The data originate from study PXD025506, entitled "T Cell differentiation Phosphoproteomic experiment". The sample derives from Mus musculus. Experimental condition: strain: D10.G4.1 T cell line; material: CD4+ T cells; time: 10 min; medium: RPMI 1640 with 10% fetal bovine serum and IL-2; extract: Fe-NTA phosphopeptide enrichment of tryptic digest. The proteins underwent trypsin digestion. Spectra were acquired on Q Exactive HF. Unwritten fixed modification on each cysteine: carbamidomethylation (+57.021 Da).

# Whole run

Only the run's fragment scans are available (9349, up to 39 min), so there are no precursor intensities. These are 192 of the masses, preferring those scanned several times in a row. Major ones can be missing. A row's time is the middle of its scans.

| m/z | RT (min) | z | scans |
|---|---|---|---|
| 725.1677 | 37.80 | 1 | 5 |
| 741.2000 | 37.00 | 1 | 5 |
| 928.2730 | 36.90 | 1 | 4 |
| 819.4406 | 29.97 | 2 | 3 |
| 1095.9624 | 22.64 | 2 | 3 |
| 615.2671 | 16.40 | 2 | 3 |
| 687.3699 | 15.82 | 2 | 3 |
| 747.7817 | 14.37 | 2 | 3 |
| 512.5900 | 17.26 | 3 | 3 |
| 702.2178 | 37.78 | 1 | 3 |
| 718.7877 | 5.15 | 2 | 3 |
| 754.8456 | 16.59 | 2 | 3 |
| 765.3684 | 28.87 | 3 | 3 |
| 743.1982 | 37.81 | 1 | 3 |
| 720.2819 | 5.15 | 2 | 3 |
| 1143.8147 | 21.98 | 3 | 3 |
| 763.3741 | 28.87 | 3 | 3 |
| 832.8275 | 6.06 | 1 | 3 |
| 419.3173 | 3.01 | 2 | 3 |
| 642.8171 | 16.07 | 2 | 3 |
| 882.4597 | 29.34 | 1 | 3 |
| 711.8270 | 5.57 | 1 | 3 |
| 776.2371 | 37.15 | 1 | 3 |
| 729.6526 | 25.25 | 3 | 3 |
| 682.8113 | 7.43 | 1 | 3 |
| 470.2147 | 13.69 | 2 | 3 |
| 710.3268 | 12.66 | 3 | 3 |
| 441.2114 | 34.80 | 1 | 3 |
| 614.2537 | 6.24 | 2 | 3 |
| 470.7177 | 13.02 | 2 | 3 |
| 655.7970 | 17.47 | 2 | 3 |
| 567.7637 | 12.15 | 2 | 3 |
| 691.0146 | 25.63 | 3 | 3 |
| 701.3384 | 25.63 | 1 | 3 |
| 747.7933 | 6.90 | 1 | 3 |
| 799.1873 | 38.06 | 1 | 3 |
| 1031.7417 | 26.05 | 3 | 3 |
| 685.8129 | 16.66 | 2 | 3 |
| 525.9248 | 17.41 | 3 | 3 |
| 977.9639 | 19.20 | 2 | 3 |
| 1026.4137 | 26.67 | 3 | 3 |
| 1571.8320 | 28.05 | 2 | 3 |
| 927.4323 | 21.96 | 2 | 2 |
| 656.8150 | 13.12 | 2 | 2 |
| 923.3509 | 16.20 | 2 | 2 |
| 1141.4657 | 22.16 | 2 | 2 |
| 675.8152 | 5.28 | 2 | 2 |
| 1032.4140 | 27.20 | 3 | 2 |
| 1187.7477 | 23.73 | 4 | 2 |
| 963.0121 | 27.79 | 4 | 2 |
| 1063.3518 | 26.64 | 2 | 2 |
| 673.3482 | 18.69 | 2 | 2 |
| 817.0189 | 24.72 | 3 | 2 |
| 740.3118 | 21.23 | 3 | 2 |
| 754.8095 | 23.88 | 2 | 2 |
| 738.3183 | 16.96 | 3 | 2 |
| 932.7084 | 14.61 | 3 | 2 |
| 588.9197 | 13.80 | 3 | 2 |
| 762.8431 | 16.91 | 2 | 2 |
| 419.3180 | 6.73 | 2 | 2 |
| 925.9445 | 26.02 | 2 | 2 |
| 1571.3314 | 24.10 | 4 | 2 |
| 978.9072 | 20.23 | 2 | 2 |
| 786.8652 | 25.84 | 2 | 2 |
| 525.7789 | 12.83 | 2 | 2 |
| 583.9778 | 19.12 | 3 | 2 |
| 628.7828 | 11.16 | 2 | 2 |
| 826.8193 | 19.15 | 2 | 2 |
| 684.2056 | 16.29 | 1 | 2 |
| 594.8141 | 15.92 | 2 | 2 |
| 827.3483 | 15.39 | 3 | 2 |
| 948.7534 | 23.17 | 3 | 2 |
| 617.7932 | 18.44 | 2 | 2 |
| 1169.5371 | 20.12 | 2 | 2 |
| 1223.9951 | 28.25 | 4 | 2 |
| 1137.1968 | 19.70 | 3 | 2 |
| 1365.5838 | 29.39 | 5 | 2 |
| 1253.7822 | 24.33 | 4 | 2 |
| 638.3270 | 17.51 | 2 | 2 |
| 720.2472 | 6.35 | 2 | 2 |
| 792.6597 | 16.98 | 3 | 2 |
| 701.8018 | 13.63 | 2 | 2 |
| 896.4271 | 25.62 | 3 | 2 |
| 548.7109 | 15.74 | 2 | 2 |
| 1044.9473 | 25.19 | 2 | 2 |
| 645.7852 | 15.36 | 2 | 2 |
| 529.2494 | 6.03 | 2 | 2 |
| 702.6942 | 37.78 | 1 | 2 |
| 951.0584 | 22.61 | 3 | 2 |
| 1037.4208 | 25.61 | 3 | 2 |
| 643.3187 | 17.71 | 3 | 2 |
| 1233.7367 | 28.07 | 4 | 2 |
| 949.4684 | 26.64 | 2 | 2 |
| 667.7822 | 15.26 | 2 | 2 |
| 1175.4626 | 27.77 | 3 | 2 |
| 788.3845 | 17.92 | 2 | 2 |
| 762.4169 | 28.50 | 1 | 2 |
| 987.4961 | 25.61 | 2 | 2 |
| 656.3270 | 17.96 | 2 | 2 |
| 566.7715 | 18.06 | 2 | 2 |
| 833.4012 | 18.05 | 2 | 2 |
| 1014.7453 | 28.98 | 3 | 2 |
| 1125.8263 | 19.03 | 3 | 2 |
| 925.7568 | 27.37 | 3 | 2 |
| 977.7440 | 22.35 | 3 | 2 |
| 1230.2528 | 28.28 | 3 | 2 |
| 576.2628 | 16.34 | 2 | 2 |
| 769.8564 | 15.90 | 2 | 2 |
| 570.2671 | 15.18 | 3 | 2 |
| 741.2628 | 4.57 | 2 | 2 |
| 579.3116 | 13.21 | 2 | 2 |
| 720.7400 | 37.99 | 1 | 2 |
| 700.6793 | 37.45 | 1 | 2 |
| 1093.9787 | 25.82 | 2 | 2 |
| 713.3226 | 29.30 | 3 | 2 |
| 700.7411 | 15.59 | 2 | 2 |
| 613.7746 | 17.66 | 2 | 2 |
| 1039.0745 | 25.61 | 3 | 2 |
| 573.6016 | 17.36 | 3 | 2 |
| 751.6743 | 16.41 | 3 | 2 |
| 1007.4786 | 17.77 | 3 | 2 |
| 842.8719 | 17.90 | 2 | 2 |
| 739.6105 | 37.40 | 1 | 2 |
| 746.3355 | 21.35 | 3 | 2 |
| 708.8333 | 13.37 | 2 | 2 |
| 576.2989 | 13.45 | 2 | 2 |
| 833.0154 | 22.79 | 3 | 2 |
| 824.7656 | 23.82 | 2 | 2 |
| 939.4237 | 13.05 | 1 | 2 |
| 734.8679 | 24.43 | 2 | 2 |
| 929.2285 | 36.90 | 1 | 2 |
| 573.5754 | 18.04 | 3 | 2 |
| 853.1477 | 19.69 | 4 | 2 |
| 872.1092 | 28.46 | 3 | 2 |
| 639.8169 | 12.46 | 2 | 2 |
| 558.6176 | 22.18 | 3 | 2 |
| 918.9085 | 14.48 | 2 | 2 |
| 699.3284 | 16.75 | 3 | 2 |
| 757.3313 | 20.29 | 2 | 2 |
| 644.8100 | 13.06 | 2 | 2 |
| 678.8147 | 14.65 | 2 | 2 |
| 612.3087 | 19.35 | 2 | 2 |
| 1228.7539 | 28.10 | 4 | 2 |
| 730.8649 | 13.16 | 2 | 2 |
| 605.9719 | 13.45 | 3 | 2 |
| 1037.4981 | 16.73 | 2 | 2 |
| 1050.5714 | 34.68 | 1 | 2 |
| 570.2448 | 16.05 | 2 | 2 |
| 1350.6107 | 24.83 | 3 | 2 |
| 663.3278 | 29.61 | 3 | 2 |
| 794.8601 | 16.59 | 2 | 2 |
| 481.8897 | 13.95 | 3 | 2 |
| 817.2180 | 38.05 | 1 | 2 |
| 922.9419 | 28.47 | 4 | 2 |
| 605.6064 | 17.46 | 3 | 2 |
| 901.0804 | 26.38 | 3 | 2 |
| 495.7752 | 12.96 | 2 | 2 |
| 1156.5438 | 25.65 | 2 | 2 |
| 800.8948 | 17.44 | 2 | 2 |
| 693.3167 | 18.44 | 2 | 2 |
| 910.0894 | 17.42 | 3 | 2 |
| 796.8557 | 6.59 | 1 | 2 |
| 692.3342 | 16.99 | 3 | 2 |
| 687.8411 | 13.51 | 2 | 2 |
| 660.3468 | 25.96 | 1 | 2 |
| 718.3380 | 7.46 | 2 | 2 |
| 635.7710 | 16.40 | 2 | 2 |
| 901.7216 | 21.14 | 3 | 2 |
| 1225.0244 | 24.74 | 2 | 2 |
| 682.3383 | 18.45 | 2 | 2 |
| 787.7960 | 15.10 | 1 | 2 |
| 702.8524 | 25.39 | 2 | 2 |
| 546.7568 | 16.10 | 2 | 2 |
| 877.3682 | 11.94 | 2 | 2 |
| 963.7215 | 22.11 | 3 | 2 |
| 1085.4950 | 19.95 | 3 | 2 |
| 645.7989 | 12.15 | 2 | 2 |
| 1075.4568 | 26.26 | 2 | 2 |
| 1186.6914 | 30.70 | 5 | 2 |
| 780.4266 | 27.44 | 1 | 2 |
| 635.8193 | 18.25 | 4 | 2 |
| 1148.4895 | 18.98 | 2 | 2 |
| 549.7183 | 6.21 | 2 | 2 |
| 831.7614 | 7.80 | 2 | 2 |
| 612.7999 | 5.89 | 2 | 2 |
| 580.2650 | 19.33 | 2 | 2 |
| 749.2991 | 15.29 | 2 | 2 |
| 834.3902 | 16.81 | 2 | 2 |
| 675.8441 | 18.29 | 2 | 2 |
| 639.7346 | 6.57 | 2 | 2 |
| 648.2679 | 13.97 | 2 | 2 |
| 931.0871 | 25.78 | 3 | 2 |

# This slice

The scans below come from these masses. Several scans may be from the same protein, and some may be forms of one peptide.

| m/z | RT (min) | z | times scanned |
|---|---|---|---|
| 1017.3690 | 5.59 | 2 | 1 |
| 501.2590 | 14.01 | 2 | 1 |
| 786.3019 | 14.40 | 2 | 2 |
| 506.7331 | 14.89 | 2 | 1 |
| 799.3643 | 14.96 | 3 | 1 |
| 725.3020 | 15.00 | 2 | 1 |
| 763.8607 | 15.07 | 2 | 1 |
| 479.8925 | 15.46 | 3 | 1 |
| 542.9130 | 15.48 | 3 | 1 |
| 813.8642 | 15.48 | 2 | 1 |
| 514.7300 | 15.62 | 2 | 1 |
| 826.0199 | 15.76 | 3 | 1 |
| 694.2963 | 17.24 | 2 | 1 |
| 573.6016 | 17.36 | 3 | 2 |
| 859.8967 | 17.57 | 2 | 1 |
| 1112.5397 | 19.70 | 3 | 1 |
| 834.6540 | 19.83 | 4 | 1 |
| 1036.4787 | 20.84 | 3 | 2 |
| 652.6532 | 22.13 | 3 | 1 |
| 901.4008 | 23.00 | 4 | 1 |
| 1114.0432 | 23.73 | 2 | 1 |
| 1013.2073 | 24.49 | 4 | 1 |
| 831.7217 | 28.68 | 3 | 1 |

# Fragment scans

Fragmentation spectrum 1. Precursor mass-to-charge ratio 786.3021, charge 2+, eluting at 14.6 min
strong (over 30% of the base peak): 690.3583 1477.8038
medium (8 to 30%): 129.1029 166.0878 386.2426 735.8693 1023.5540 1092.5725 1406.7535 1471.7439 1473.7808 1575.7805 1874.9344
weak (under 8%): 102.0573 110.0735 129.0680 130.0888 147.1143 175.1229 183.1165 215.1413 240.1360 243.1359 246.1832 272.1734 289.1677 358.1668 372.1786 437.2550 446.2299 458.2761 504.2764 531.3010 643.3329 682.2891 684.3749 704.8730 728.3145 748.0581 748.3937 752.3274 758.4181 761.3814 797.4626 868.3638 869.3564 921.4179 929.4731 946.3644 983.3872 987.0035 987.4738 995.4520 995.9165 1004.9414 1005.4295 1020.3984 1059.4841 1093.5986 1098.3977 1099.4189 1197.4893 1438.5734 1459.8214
Rank 1: unidentified

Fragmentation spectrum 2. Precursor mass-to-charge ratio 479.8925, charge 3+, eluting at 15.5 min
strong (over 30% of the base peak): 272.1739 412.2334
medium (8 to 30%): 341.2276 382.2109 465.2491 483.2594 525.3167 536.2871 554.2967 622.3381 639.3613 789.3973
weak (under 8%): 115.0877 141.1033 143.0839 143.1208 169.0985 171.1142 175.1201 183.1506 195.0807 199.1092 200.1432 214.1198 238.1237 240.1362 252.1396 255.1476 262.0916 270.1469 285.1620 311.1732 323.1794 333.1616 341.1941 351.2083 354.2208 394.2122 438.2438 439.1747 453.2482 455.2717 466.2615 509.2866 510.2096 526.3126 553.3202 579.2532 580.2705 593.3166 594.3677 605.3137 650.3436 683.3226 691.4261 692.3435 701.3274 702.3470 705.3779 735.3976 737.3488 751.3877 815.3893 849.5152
Rank 1: TPAAAAAM(+15.99)NLAS(+79.97)PR, probability 99%
From: Serine/arginine repetitive matrix protein 2 (Srrm2, Q8BTI8)
Ions assigned: y1 at 175.1201 | y2 at 272.1739 | y3 at 439.1747 | y4 at 510.2096 | b2 at 199.1092 | b3 at 270.1469 | b6 at 483.2594 | b7 at 554.2967 | b8 at 701.3274 | y2-17 at 255.1476 | y3-98 at 341.1941 | y4-98 at 412.2334 | y5-98 at 525.3167 | y6-98 at 639.3613 | b5-18 at 394.2122 | b6-18 at 465.2491 | b7-18 at 536.2871 | b8-18 at 683.3226 | a2 at 171.1142 | int AA-28 at 115.0877 | int PA-28 at 141.1033 | int AA at 143.0839 | int PA at 169.0985 | int AAA at 214.1198 | int PAA at 240.1362 | int PAAA at 311.1732 | int PAAAA at 382.2109 | int PAAAAA at 453.2482

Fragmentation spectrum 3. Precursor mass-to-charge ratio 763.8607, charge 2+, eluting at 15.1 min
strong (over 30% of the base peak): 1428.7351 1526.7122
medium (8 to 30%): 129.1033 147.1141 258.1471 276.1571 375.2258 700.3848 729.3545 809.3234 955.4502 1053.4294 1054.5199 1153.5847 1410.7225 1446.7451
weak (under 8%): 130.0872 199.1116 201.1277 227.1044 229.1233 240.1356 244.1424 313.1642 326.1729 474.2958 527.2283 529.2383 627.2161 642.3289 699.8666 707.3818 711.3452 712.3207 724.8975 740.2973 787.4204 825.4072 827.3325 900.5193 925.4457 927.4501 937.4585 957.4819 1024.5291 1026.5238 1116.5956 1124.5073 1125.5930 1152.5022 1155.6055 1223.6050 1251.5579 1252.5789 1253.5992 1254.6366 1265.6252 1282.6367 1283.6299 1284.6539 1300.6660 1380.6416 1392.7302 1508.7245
Rank 1: RSS(+79.97)SELSPEVVEK, probability 90%
From: Serine/arginine repetitive matrix protein 2 (Srrm2, Q8BTI8)
Ions assigned: y1 at 147.1141 | y2 at 276.1571 | y3 at 375.2258 | y4 at 474.2958 | y6 at 700.3848 | y7 at 787.4204 | y8 at 900.5193 | y10 at 1116.5956 | b2 at 244.1424 | b5 at 627.2161 | b6 at 740.2973 | b7 at 827.3325 | b9 at 1053.4294 | b9^2 at 527.2283 | b10 at 1152.5022 | b11 at 1251.5579 | y1-18 at 129.1033 | y1-17 at 130.0872 | y2-18 at 258.1471 | b3-98 at 313.1642 | b5-98 at 529.2383 | b6-98 at 642.3289 | b7-98 at 729.3545 | b7-18 at 809.3234 | b9-98 at 955.4502 | b10-98 at 1054.5199 | b11-98 at 1153.5847 | b12-98 at 1282.6367 | a10 at 1124.5073 | precursor at 1526.7122 | int PE at 227.1044 | int PEV at 326.1729 | b12-98 isotope at 1283.6299

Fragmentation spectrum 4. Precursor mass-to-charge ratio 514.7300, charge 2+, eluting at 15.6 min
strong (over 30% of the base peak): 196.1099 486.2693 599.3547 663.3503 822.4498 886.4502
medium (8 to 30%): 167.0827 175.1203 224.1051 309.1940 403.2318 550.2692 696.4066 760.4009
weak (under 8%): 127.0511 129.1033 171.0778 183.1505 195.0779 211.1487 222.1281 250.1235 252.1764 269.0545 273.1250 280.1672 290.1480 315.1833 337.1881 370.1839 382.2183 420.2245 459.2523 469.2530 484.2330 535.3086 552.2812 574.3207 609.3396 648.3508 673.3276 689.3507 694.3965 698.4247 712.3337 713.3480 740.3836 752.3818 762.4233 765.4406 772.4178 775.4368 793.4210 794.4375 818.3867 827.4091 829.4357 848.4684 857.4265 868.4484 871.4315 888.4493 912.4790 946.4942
Rank 1: TS(+79.97)PLM(+15.99)LDR, probability 80%; T(+79.97)SPLM(+15.99)LDR, probability 20%
The peaks do not settle the modification site.
From: Serine/arginine repetitive matrix protein 2 (Srrm2, Q8BTI8)
Ions assigned, taking the likeliest candidate: y1 at 175.1203 | y2 at 290.1480 | y3 at 403.2318 | y4 at 550.2692 | y5 at 663.3503 | y6 at 760.4009 | b2 at 269.0545 | y4-64 at 486.2693 | y5-64 at 599.3547 | y6-64 at 696.4066 | y7-98 at 829.4357 | b2-98 at 171.0778

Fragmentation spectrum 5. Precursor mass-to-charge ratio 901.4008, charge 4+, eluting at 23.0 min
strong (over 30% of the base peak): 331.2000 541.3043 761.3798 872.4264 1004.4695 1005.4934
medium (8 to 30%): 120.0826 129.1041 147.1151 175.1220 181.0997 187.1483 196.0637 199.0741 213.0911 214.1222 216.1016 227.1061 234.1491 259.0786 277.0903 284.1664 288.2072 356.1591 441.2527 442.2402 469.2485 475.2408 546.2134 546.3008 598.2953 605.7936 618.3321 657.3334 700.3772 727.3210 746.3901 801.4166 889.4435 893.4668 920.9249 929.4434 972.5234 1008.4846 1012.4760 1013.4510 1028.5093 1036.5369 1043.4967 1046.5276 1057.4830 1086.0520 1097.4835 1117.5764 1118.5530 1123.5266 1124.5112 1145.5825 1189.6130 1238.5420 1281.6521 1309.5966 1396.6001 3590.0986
Rank 1: EM(+15.99)PGSNIESS(+79.97)PEVEERPAVLS(+79.97)ALDQSQSQPSK, probability 25%; EM(+15.99)PGS(+79.97)NIESS(+79.97)PEVEERPAVLSALDQSQSQPSK, probability 25%; EM(+15.99)PGSNIES(+79.97)S(+79.97)PEVEERPAVLSALDQSQSQPSK, probability 20%; EM(+15.99)PGS(+79.97)NIESSPEVEERPAVLS(+79.97)ALDQSQSQPSK, probability 5%
The peaks do not settle the modification site.
From: Serine/arginine repetitive matrix protein 2 (Srrm2, Q8BTI8), if the peptide is right
Ions assigned, taking the likeliest candidate: y1 at 147.1151 | y2 at 234.1491 | y3 at 331.2000 | y5 at 546.3008 | y7 at 761.3798 | y8 at 889.4435 | y9 at 1004.4695 | y10 at 1117.5764 | b2 at 277.0903 | b20^2 at 1124.5112 | y1-18 at 129.1041 | y4-18 at 441.2527 | y4-17 at 442.2402 | y6-17 at 657.3334 | y8-17 at 872.4264 | b2-64 at 213.0911 | b2-18 at 259.0786 | b7-18 at 727.3210 | int PGSN at 356.1591 | int PGSNI at 469.2485

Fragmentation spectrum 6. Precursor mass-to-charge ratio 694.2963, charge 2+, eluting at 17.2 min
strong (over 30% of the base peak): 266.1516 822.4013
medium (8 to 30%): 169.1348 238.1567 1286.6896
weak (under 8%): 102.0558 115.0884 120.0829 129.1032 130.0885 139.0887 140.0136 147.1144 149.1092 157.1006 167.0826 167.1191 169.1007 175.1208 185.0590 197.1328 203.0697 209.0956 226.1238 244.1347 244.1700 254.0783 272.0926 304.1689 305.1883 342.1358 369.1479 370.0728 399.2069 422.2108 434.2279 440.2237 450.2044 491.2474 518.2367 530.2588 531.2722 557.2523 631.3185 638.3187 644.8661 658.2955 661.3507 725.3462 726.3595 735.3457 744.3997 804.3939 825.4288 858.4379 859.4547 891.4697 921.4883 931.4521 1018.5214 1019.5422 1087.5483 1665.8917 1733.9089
Rank 1: DSS(+79.97)PVPSFGEGTK, probability 95%
From: Family with sequence similarity 98, member C (Fam98c, E9PYD1)
Ions assigned: y1 at 147.1144 | y4 at 434.2279 | y5 at 491.2474 | y6 at 638.3187 | y7 at 725.3462 | y8 at 822.4013 | y10 at 1018.5214 | b2 at 203.0697 | y1-18 at 129.1032 | y1-17 at 130.0885 | y8-18 at 804.3939 | y11-98 at 1087.5483 | b2-18 at 185.0590 | b3-98 at 272.0926 | E immonium at 102.0558 | F immonium at 120.0829

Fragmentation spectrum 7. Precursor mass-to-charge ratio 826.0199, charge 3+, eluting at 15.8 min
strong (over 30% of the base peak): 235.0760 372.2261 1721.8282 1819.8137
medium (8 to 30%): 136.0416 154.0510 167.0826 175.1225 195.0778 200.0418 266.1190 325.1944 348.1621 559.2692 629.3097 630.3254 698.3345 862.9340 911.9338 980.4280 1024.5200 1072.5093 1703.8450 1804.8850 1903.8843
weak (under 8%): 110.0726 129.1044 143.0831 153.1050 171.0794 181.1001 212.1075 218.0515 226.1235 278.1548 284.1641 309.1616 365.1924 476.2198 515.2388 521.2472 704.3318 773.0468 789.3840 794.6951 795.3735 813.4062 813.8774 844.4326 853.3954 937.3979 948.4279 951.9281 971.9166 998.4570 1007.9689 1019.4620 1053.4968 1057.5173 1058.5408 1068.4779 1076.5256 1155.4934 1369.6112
Rank 1: SM(+15.99)LQT(+79.97)PPDQNLSGSKS(+79.97)PCPQK, probability 65%; SM(+15.99)LQT(+79.97)PPDQNLSGS(+79.97)KSPCPQK, probability 15%; SM(+15.99)LQT(+79.97)PPDQNLS(+79.97)GSKSPCPQK, probability 10%
The peaks do not settle the modification site.
From: Serine/arginine repetitive matrix protein 2 (Srrm2, Q8BTI8)
Ions assigned, taking the likeliest candidate: y3 at 372.2261 | y5 at 629.3097 | y10 at 1155.4934 | y16 at 1819.8137 | b2 at 235.0760 | b3 at 348.1621 | b4 at 476.2198 | y1-18 at 129.1044 | y6-98 at 698.3345 | y10-98 at 1057.5173 | y16-98 at 1721.8282 | y17-98^2 at 951.9281 | y19-98^2 at 1072.5093 | b3-64 at 284.1641

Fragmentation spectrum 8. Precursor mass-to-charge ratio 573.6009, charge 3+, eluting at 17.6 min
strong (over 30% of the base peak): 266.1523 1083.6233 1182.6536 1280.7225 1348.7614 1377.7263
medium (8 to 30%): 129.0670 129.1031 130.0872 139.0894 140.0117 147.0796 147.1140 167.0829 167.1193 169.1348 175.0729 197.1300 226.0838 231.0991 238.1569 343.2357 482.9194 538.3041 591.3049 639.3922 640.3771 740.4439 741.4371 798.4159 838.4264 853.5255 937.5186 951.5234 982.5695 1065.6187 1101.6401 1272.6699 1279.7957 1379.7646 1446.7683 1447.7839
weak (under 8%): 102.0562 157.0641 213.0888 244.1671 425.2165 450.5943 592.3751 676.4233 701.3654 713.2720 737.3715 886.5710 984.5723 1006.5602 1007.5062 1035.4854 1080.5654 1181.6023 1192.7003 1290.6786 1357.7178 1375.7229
Rank 1: SSS(+79.97)PVTELTARS(+79.97)PVK, probability 90%
From: Serine/arginine repetitive matrix protein 2 (Srrm2, Q8BTI8)
Ions assigned: y1 at 147.1140 | y3 at 343.2357 | y6 at 737.3715 | y7 at 838.4264 | y10 at 1181.6023 | y10^2 at 591.3049 | y12 at 1377.7263 | b2 at 175.0729 | y1-18 at 129.1031 | y1-17 at 130.0872 | y7-98 at 740.4439 | y8-98 at 853.5255 | y9-98 at 982.5695 | y10-98 at 1083.6233 | y12-98^2 at 640.3771 | b2-18 at 157.0641 | a2 at 147.0796 | E immonium at 102.0562

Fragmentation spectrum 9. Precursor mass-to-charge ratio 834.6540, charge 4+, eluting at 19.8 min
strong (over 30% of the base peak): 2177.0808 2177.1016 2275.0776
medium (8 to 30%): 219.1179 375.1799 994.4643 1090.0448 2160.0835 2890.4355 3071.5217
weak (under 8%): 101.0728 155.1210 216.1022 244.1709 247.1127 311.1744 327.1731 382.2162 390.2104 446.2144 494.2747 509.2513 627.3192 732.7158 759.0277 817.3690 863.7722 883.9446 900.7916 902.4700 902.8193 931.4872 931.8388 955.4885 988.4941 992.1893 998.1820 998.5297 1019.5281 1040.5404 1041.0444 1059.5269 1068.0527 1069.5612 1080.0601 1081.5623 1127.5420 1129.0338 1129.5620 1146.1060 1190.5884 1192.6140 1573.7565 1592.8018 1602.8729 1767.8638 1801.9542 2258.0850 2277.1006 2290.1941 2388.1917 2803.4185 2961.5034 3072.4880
Rank 1: M(+15.99)VQASSQSLLPPAQDRPRS(+79.97)PVPSAFSDQSR, probability 60%
From: Serine/arginine repetitive matrix protein 2 (Srrm2, Q8BTI8), if the peptide is right
Ions assigned: y3 at 390.2104 | y9 at 994.4643 | y11 at 1190.5884 | y20 at 2275.0776 | y20^3 at 759.0277 | y21 at 2388.1917 | y25 at 2803.4185 | y26 at 2890.4355 | b2 at 247.1127 | b4 at 446.2144 | y19-98^2 at 1040.5404 | y20-98 at 2177.0808 | y20-17 at 2258.0850 | y20-18^2 at 1129.0338 | y21-98 at 2290.1941 | y28-18 at 3071.5217 | y28-17 at 3072.4880 | b3-64 at 311.1744 | b8-18 at 817.3690 | a2 at 219.1179 | Q immonium at 101.0728 | y19-98^2 isotope at 1041.0444

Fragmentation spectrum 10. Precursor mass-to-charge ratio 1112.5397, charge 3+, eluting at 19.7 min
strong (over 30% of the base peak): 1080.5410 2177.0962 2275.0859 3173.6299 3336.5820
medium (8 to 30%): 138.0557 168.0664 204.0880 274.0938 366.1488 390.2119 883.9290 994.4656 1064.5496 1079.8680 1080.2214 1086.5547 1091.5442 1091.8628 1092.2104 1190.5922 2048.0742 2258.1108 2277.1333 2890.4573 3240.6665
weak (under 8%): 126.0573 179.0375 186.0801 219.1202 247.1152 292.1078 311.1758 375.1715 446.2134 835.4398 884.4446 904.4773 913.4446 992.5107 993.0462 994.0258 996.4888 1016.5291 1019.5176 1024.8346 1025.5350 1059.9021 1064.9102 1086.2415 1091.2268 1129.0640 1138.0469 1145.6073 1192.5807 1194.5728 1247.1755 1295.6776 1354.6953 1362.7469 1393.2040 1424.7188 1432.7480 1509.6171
Rank 1: M(+15.99)VQASSQSLLPPAQDRPRS(+79.97)PVPSAFSDQSR, probability 90%
From: Serine/arginine repetitive matrix protein 2 (Srrm2, Q8BTI8)
Ions assigned: y3 at 390.2119 | y9 at 994.4656 | y11 at 1190.5922 | y15^2 at 883.9290 | y20 at 2275.0859 | y20^2 at 1138.0469 | y21^2 at 1194.5728 | y26 at 2890.4573 | b2 at 247.1152 | b3 at 375.1715 | b4 at 446.2134 | y20-98 at 2177.0962 | y21-98^2 at 1145.6073 | y25-18^2 at 1393.2040 | b3-64 at 311.1758 | b19-98 at 2048.0742 | b27-98^2 at 1424.7188 | a2 at 219.1202 | precursor-98^3 at 1079.8680

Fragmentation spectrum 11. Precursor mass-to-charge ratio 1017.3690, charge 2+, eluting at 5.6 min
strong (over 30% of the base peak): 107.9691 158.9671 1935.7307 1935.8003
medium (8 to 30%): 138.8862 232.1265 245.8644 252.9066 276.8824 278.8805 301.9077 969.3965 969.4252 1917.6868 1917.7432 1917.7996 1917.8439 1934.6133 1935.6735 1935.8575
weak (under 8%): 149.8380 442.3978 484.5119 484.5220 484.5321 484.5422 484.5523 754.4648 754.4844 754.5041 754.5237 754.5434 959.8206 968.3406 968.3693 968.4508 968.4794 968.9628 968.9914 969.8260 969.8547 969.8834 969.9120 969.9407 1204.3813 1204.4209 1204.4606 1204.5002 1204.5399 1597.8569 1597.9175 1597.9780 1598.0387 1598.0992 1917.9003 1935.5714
Rank 1: M(+15.99)EEAEGS(+79.97)PEET(+79.97)KDFMK, probability 50%
From: Tgif2lx protein (Tgif2lx, Q2NKH6), if the peptide is right
Ions assigned: y9 at 1204.5002 | precursor-98^2 at 968.3693

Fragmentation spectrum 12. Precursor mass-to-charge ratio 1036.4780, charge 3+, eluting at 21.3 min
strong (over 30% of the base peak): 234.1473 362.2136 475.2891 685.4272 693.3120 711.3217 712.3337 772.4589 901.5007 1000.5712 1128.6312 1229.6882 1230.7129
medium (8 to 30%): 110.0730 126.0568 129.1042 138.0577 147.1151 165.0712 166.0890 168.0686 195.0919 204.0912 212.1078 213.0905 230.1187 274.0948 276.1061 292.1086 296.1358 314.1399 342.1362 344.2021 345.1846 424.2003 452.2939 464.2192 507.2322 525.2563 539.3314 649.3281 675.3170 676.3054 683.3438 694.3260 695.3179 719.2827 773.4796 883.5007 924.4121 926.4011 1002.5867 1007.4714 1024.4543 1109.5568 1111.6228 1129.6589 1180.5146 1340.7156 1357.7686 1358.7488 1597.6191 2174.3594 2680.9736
Rank 1: GHTQTWPDTSS(+79.97)PEVM(+15.99)QTQVESPLLQSK, probability 70%; GHTQTWPDTS(+79.97)SPEVM(+15.99)QTQVESPLLQSK, probability 30%
The peaks do not settle the modification site.
From: Serine/arginine repetitive matrix protein 2 (Srrm2, Q8BTI8)
Ions assigned, taking the likeliest candidate: y1 at 147.1151 | y2 at 234.1473 | y4 at 475.2891 | y6 at 685.4272 | y7 at 772.4589 | y8 at 901.5007 | y9 at 1000.5712 | y10 at 1128.6312 | y11 at 1229.6882 | b3 at 296.1358 | b4 at 424.2003 | b6 at 711.3217 | b9 at 1024.4543 | y1-18 at 129.1042 | y8-18 at 883.5007 | y12-17 at 1340.7156 | b4-17^2 at 204.0912 | b5-18 at 507.2322 | b6-18 at 693.3120 | b11-98 at 1180.5146 | H immonium at 110.0730

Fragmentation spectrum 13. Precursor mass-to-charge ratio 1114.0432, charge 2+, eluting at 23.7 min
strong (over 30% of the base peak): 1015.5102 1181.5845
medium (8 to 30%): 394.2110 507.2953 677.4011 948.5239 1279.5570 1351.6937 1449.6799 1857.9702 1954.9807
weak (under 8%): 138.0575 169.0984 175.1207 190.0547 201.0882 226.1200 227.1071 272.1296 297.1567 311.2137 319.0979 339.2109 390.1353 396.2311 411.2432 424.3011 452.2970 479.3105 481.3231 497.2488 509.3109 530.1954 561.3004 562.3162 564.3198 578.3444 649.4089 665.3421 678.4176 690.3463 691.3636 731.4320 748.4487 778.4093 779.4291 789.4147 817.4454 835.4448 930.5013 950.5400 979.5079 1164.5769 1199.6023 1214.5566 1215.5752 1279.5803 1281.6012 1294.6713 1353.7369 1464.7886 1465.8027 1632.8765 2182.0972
Rank 1: AEAPAGPALGLPS(+79.97)PEVESGLER, probability 99%
From: Nuclear cap-binding protein subunit 3 (Ncbp3, Q8BZR9)
Ions assigned: y1 at 175.1207 | y5 at 561.3004 | y6 at 690.3463 | y7 at 789.4147 | y9 at 1015.5102 | y11 at 1279.5570 | y13 at 1449.6799 | b2 at 201.0882 | b3 at 272.1296 | b8 at 665.3421 | b9 at 778.4093 | b10 at 835.4448 | b11 at 948.5239 | y11-98 at 1181.5845 | y12-98 at 1294.6713 | y13-98 at 1351.6937 | y14-98 at 1464.7886 | y16-98 at 1632.8765 | y19-98 at 1857.9702 | b11-18 at 930.5013 | b21-98 at 1954.9807 | int AP at 169.0984 | int PAG at 226.1200 | int APAG at 297.1567 | int PAGPA at 394.2110 | int PAGPAL at 507.2953 | y14-98 isotope at 1465.8027

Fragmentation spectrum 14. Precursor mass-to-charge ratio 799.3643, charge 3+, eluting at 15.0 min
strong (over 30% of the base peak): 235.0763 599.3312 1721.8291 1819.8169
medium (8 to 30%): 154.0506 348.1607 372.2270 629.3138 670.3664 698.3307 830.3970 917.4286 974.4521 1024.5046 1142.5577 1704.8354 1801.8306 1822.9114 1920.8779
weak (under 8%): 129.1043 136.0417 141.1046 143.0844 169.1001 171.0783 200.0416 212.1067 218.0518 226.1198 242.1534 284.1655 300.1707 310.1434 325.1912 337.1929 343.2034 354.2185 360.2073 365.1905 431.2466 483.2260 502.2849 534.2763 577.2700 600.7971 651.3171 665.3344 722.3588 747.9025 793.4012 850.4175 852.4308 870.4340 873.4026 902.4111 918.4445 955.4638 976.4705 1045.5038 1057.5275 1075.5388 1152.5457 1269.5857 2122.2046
Rank 1: SM(+15.99)LQTPPDQNLSGSKS(+79.97)PCPQK, probability 85%
From: Serine/arginine repetitive matrix protein 2 (Srrm2, Q8BTI8)
Ions assigned: y3 at 372.2270 | y5 at 629.3138 | y16 at 1819.8169 | y17 at 1920.8779 | b2 at 235.0763 | b3 at 348.1607 | b5 at 577.2700 | y1-18 at 129.1043 | y3-18 at 354.2185 | y6-98 at 698.3307 | y10-98 at 1057.5275 | y16-98 at 1721.8291 | b2-64 at 171.0783 | int PQ at 226.1198 | int LQ at 242.1534 | int PPD at 310.1434 | int PPDQNL at 665.3344

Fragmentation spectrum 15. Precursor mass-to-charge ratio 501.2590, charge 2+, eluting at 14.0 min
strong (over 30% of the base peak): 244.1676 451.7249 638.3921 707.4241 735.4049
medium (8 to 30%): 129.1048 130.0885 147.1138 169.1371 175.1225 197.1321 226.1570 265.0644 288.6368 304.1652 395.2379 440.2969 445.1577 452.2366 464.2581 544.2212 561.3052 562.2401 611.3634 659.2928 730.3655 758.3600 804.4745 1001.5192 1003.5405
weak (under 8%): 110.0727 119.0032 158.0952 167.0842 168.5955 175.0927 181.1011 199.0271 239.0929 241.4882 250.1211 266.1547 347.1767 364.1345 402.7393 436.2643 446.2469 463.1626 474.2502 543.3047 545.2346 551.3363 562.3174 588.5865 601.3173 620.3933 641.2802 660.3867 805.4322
Rank 1: VPS(+79.97)PTPVPK, probability 99%
From: Serine/arginine repetitive matrix protein 2 (Srrm2, Q8BTI8)
Ions assigned: y1 at 147.1138 | y2 at 244.1676 | y4 at 440.2969 | y6 at 638.3921 | y8^2 at 451.7249 | b2 at 197.1321 | b3 at 364.1345 | b5 at 562.2401 | b6 at 659.2928 | b7 at 758.3600 | y1-18 at 129.1048 | y1-17 at 130.0885 | y2-18 at 226.1570 | y6-18 at 620.3933 | y7-98 at 707.4241 | y8-98 at 804.4745 | y8-98^2 at 402.7393 | b3-98 at 266.1547 | b5-98 at 464.2581 | b5-18 at 544.2212 | b6-98 at 561.3052 | b6-18 at 641.2802 | b7-98 at 660.3867 | a2 at 169.1371 | precursor at 1001.5192 | int PS(+79.97)PT at 463.1626

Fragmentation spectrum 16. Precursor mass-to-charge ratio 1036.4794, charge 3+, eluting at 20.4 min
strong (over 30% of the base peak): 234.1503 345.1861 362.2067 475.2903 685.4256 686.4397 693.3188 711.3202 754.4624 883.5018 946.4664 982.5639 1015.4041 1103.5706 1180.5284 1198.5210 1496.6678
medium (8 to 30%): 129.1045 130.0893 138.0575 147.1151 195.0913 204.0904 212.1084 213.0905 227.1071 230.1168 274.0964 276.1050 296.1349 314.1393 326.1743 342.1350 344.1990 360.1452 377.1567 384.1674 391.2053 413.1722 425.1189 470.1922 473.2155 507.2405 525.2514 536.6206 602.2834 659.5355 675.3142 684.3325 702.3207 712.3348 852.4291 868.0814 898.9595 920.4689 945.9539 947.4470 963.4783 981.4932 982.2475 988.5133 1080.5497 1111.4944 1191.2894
Rank 1: GHTQTWPDTSSPEVM(+15.99)QTQVES(+79.97)PLLQSK, probability 99%
From: Serine/arginine repetitive matrix protein 2 (Srrm2, Q8BTI8)
Ions assigned: y1 at 147.1151 | y2 at 234.1503 | y3 at 362.2067 | y4 at 475.2903 | y6 at 685.4256 | y7 at 852.4291 | y9 at 1080.5497 | b2 at 195.0913 | b3 at 296.1349 | b5 at 525.2514 | b6 at 711.3202 | b10 at 1111.4944 | b11 at 1198.5210 | y1-18 at 129.1045 | y1-17 at 130.0893 | y3-18 at 344.1990 | y3-17 at 345.1861 | y7-98 at 754.4624 | y8-98 at 883.5018 | y8-18 at 963.4783 | y9-98 at 982.5639 | y16-18^2 at 946.4664 | b4-17^2 at 204.0904 | b5-18 at 507.2405 | b6-18 at 693.3188 | b11-18 at 1180.5284 | int PD at 213.0905 | int TQ at 230.1168 | int M(+15.99)Q at 276.1050 | int PDT at 314.1393 | int PEV at 326.1743 | int PEVM(+15.99)QT at 702.3207

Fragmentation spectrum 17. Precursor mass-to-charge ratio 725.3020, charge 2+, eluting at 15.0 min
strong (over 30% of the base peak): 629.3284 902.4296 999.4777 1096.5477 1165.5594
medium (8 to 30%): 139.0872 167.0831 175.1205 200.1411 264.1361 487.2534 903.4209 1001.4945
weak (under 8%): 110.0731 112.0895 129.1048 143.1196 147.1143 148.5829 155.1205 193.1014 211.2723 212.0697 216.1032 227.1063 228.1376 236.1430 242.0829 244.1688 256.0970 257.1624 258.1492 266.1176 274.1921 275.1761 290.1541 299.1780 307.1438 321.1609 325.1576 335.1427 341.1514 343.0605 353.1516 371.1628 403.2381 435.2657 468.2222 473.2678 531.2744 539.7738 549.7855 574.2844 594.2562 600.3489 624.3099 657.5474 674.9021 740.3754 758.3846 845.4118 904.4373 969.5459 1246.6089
Rank 1: DAS(+79.97)PPGSEPEIDR, probability 99%
From: Ott protein (Ott, Q62012)
Ions assigned: y1 at 175.1205 | y2 at 290.1541 | y3 at 403.2381 | y5 at 629.3284 | y6 at 758.3846 | y7 at 845.4118 | y8 at 902.4296 | y9 at 999.4777 | y10 at 1096.5477 | y6-18 at 740.3754 | y10-18^2 at 539.7738 | y11-98 at 1165.5594 | b3-98 at 256.0970 | b4-98 at 353.1516 | b7-98 at 594.2562 | int EP at 227.1063 | R-17 immonium at 112.0895

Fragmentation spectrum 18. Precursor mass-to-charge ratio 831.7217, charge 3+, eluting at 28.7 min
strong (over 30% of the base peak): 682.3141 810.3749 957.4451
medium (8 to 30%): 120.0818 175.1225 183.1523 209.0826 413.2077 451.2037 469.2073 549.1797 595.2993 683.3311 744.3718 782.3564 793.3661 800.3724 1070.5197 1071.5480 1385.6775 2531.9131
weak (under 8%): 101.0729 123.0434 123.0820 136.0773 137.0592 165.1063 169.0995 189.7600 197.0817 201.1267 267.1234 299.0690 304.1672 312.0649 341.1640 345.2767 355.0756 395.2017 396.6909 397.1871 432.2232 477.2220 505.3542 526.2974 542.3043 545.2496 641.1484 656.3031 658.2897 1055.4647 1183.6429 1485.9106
Rank 1: SGS(+79.97)PGTPAYPLSDLLFQSYQER, probability 55%; S(+79.97)GSPGTPAYPLSDLLFQSYQER, probability 30%; SGSPGT(+79.97)PAYPLSDLLFQSYQER, probability 5%
The peaks do not settle the modification site.
From: Coiled-coil domain-containing protein 97 (Ccdc97, Q9DBT3)
Ions assigned, taking the likeliest candidate: y2 at 304.1672 | y3 at 432.2232 | y5 at 682.3141 | y6 at 810.3749 | y7 at 957.4451 | y8 at 1070.5197 | y11 at 1385.6775 | b3 at 312.0649 | y6-18^2 at 396.6909 | b6-98 at 469.2073 | b6-18 at 549.1797 | b9-98 at 800.3724 | int PA at 169.0995 | int PLSD at 413.2077 | Q immonium at 101.0729 | F immonium at 120.0818 | Y immonium at 136.0773

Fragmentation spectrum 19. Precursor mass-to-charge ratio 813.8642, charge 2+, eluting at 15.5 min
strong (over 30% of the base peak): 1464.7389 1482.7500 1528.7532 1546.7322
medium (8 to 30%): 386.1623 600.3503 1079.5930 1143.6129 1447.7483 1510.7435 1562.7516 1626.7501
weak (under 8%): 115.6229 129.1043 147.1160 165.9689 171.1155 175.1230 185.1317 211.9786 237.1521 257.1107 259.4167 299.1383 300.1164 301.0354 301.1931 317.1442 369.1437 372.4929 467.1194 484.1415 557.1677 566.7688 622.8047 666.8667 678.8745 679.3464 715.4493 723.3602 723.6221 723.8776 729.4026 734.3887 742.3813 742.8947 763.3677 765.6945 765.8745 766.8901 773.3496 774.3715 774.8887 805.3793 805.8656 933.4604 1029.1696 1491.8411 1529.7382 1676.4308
Rank 1: CRS(+79.97)PGM(+15.99)LEPLGSAR, probability 90%
From: Serine/arginine repetitive matrix protein 2 (Srrm2, Q8BTI8)
Ions assigned: y6 at 600.3503 | y7 at 729.4026 | b2 at 317.1442 | b3 at 484.1415 | b2-17 at 300.1164 | b3-98 at 386.1623 | b3-17 at 467.1194

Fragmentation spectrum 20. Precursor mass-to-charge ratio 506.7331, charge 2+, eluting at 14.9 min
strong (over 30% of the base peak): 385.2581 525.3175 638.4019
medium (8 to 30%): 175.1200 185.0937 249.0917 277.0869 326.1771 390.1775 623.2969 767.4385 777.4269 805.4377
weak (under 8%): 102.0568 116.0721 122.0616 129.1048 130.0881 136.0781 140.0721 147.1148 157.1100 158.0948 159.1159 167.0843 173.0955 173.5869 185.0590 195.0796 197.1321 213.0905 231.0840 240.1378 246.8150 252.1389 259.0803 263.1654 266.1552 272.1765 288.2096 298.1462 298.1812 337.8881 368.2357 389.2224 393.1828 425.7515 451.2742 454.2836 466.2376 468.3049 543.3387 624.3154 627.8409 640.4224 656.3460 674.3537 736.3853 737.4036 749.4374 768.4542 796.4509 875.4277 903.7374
Rank 1: M(+15.99)ELGT(+79.97)PLR, probability 99%
From: Serine/arginine repetitive matrix protein 2 (Srrm2, Q8BTI8)
Ions assigned: y1 at 175.1200 | y3 at 385.2581 | y5 at 623.2969 | y6 at 736.3853 | b2 at 277.0869 | y1-18 at 157.1100 | y1-17 at 158.0948 | y3-17 at 368.2357 | y5-98 at 525.3175 | y5-98^2 at 263.1654 | y6-98 at 638.4019 | y7-98 at 767.4385 | b2-64 at 213.0905 | a2 at 249.0917 | E immonium at 102.0568

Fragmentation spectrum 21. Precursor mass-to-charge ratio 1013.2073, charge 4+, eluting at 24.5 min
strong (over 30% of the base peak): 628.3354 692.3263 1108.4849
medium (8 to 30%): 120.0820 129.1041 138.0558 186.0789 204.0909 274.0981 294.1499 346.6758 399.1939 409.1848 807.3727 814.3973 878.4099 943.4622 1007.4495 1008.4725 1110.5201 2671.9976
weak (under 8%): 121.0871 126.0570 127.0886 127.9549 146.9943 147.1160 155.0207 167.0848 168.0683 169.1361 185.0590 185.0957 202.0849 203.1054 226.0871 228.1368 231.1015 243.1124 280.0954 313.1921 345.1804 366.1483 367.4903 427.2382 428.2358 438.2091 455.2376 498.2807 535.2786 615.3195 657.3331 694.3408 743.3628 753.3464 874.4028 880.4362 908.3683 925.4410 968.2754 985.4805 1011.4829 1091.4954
Rank 1: NSGPVSEVNTGFS(+79.97)PEVKEELNGSFLNQTEADPSVDM(+15.99)K as its M+1 isotope, probability 30%; NSGPVS(+79.97)EVNTGFSPEVKEELN(+0.98)GSFLNQTEADPSVDM(+15.99)K, probability 10%; NSGPVSEVNTGFSPEVKEELNGS(+79.97)FLNQTEADPSVDM(+15.99)K as its M+1 isotope, probability 5%; N(+0.98)SGPVS(+79.97)EVNTGFSPEVKEELNGSFLNQTEADPSVDM(+15.99)K, probability 5%
From: Serine/arginine repetitive matrix protein 2 (Srrm2, Q8BTI8), if the peptide is right
Ions assigned, taking the likeliest candidate: y1 at 147.1160 | y2 at 294.1499 | y3 at 409.1848 | y6 at 692.3263 | y6^2 at 346.6758 | y7 at 807.3727 | y8 at 878.4099 | y9 at 1007.4495 | y10 at 1108.4849 | b2 at 202.0849 | b5 at 455.2376 | b10 at 985.4805 | y1-18 at 129.1041 | y3-64 at 345.1804 | y6-64 at 628.3354 | y7-64 at 743.3628 | y8-64 at 814.3973 | b2-17 at 185.0590 | b5-17 at 438.2091 | b8-17 at 753.3464 | precursor-18^4 at 1008.4725 | int DPSV at 399.1939 | F immonium at 120.0820 | F immonium isotope at 121.0871

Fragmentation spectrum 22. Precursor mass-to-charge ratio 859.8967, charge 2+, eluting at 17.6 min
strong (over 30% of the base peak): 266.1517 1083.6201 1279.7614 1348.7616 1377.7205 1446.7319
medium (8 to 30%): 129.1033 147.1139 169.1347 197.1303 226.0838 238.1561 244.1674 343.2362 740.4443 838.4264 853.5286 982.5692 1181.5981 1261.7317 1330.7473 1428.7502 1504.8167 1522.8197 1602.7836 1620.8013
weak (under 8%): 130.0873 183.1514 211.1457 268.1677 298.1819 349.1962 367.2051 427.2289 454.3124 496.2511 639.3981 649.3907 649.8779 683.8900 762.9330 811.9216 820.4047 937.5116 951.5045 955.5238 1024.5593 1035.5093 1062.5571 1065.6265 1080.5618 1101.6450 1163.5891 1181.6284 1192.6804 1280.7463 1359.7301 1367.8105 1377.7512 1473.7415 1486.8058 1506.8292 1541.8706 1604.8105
Same neutral mass as scan 8, at another charge and at about the same time. A modification may sit on another residue here, which would move the fragments between the two sites. The peaks in common include scan 8's y1, y3, y7, y10 and y12.
Rank 1: S(+79.97)SSPVTELTARS(+79.97)PVK, probability 70%; SS(+79.97)SPVTELTARS(+79.97)PVK, probability 15%; SSS(+79.97)PVTELTARS(+79.97)PVK, probability 10%
The peaks do not settle the modification site.
From: Serine/arginine repetitive matrix protein 2 (Srrm2, Q8BTI8)
Ions assigned, taking the likeliest candidate: y1 at 147.1139 | y3 at 343.2362 | y7 at 838.4264 | y8 at 951.5045 | y9 at 1080.5618 | y10 at 1181.5981 | y12 at 1377.7205 | y1-18 at 129.1033 | y1-17 at 130.0873 | y6-98 at 639.3981 | y7-98 at 740.4443 | y7-18 at 820.4047 | y8-98 at 853.5286 | y9-98 at 982.5692 | y10-98 at 1083.6201 | y10-18 at 1163.5891 | y13-18 at 1446.7319 | y13-98^2 at 683.8900 | int PV-28 at 169.1347 | int PV at 197.1303

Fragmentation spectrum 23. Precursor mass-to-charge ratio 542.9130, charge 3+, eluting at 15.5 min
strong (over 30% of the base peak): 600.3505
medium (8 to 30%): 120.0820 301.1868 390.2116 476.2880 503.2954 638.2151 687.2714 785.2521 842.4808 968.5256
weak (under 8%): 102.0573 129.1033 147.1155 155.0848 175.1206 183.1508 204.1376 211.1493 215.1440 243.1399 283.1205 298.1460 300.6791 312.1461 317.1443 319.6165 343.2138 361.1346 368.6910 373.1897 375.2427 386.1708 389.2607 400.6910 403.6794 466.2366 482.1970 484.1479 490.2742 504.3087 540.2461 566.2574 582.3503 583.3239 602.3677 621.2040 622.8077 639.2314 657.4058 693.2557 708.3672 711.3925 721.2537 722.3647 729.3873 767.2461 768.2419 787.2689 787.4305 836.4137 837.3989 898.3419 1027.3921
The same neutral mass as scan 19, in a different charge state and at about the same time. Recurring here: scan 19's b2, b3, y6 and y7.
Rank 1: CRS(+79.97)PGM(+15.99)LEPLGSAR, probability 99%
From: Serine/arginine repetitive matrix protein 2 (Srrm2, Q8BTI8)
Ions assigned: y1 at 175.1206 | y4 at 390.2116 | y5 at 503.2954 | y6 at 600.3505 | y6^2 at 300.6791 | y7 at 729.3873 | y8 at 842.4808 | b2 at 317.1443 | b3 at 484.1479 | b5 at 638.2151 | b5^2 at 319.6165 | b6 at 785.2521 | b7 at 898.3419 | b8 at 1027.3921 | y4-17 at 373.1897 | y6-17 at 583.3239 | y7-18 at 711.3925 | b5-98 at 540.2461 | b6-98 at 687.2714 | b6-64 at 721.2537 | b6-18 at 767.2461 | E immonium at 102.0573

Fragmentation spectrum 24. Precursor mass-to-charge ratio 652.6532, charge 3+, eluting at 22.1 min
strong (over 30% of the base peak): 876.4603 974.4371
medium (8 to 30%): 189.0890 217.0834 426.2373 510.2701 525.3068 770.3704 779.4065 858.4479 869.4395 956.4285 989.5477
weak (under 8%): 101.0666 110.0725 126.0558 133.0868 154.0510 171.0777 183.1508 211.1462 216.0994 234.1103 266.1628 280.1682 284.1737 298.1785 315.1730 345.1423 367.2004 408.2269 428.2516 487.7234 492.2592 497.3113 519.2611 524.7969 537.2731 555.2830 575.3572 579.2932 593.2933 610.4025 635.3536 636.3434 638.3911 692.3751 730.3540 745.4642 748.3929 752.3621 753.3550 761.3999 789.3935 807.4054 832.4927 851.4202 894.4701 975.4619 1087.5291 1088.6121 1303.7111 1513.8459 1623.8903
Rank 1: SEQPLSQVLPSLS(+79.97)PEHK, probability 90%
From: Serine/arginine repetitive matrix protein 2 (Srrm2, Q8BTI8)
Ions assigned: y2 at 284.1737 | y4 at 510.2701 | y8 at 974.4371 | y8^2 at 487.7234 | y9 at 1087.5291 | b2 at 217.0834 | b3 at 345.1423 | b5 at 555.2830 | b7 at 770.3704 | b8 at 869.4395 | y2-18 at 266.1628 | y4-18 at 492.2592 | y5-98 at 579.2932 | y6-98 at 692.3751 | y7-98 at 779.4065 | y8-98 at 876.4603 | y8-18 at 956.4285 | y9-98 at 989.5477 | y10-98 at 1088.6121 | y12-98 at 1303.7111 | y14-98 at 1513.8459 | b5-18 at 537.2731 | b7-18 at 752.3621 | a2 at 189.0890 | int PL-28 at 183.1508 | int PL at 211.1462 | int SQ at 216.0994 | int PLS-18 at 280.1682 | int PLS at 298.1785 | int QPLS at 426.2373 | int LSQV at 428.2516 | int PLSQV at 525.3068 | int PLSQVL at 638.3911 | H immonium at 110.0725

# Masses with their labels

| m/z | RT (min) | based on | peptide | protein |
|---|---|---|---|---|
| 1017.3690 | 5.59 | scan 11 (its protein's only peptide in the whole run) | M(+15.99)EEAEGS(+79.97)PEET(+79.97)KDFMK (uncertain) | Tgif2lx, if the peptide is right (rests on one peptide) |
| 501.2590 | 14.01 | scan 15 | VPS(+79.97)PTPVPK | Srrm2 |
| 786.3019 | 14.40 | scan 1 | unlabelled | - |
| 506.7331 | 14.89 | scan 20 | M(+15.99)ELGT(+79.97)PLR | Srrm2 |
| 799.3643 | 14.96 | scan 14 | SM(+15.99)LQTPPDQNLSGSKS(+79.97)PCPQK | Srrm2 |
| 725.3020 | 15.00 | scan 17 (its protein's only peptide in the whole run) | DAS(+79.97)PPGSEPEIDR | Ott (rests on one peptide) |
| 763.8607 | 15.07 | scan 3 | RSS(+79.97)SELSPEVVEK | Srrm2 |
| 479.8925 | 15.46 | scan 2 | TPAAAAAM(+15.99)NLAS(+79.97)PR | Srrm2 |
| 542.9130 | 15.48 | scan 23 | CRS(+79.97)PGM(+15.99)LEPLGSAR | Srrm2 |
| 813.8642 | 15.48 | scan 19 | CRS(+79.97)PGM(+15.99)LEPLGSAR | Srrm2 |
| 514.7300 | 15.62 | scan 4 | TS(+79.97)PLM(+15.99)LDR (site uncertain) | Srrm2 |
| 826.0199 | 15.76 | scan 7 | SM(+15.99)LQT(+79.97)PPDQNLSGSKS(+79.97)PCPQK (site uncertain) | Srrm2 |
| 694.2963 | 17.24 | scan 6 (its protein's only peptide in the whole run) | DSS(+79.97)PVPSFGEGTK | Fam98c (rests on one peptide) |
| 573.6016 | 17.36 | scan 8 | SSS(+79.97)PVTELTARS(+79.97)PVK | Srrm2 |
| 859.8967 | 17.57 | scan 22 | S(+79.97)SSPVTELTARS(+79.97)PVK (site uncertain) | Srrm2 |
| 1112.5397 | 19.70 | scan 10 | M(+15.99)VQASSQSLLPPAQDRPRS(+79.97)PVPSAFSDQSR | Srrm2 |
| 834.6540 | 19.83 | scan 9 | M(+15.99)VQASSQSLLPPAQDRPRS(+79.97)PVPSAFSDQSR (uncertain) | Srrm2, if the peptide is right |
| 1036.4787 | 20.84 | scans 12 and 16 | GHTQTWPDTSSPEVM(+15.99)QTQVES(+79.97)PLLQSK | Srrm2 |
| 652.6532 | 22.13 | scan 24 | SEQPLSQVLPSLS(+79.97)PEHK | Srrm2 |
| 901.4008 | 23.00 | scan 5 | EM(+15.99)PGSNIESS(+79.97)PEVEERPAVLS(+79.97)ALDQSQSQPSK (only a guess) | Srrm2, if the peptide is right |
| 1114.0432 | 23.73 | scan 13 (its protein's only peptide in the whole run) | AEAPAGPALGLPS(+79.97)PEVESGLER | Ncbp3 (rests on one peptide) |
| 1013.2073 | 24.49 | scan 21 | NSGPVSEVNTGFS(+79.97)PEVKEELNGSFLNQTEADPSVDM(+15.99)K as its M+1 isotope (only a guess) | Srrm2, if the peptide is right |
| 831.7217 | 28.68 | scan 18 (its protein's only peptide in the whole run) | SGS(+79.97)PGTPAYPLSDLLFQSYQER (site uncertain) | Ccdc97 (rests on one peptide) |

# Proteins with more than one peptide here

- Scans 2, 3, 4, 7, 8, 10, 12, 14, 15, 16, 19, 20, 22, 23 and 24: 11 peptides of Serine/arginine repetitive matrix protein 2 (Srrm2, Q8BTI8). These scans cover residues 951-958, 969-989, 1028-1054, 1066-1080, 1204-1220, 1337-1349, 2082-2095, 2213-2226, 2350-2357, 2386-2415 and 2533-2541 of its 2703 residues. Scans 5, 9 and 21 may belong here too.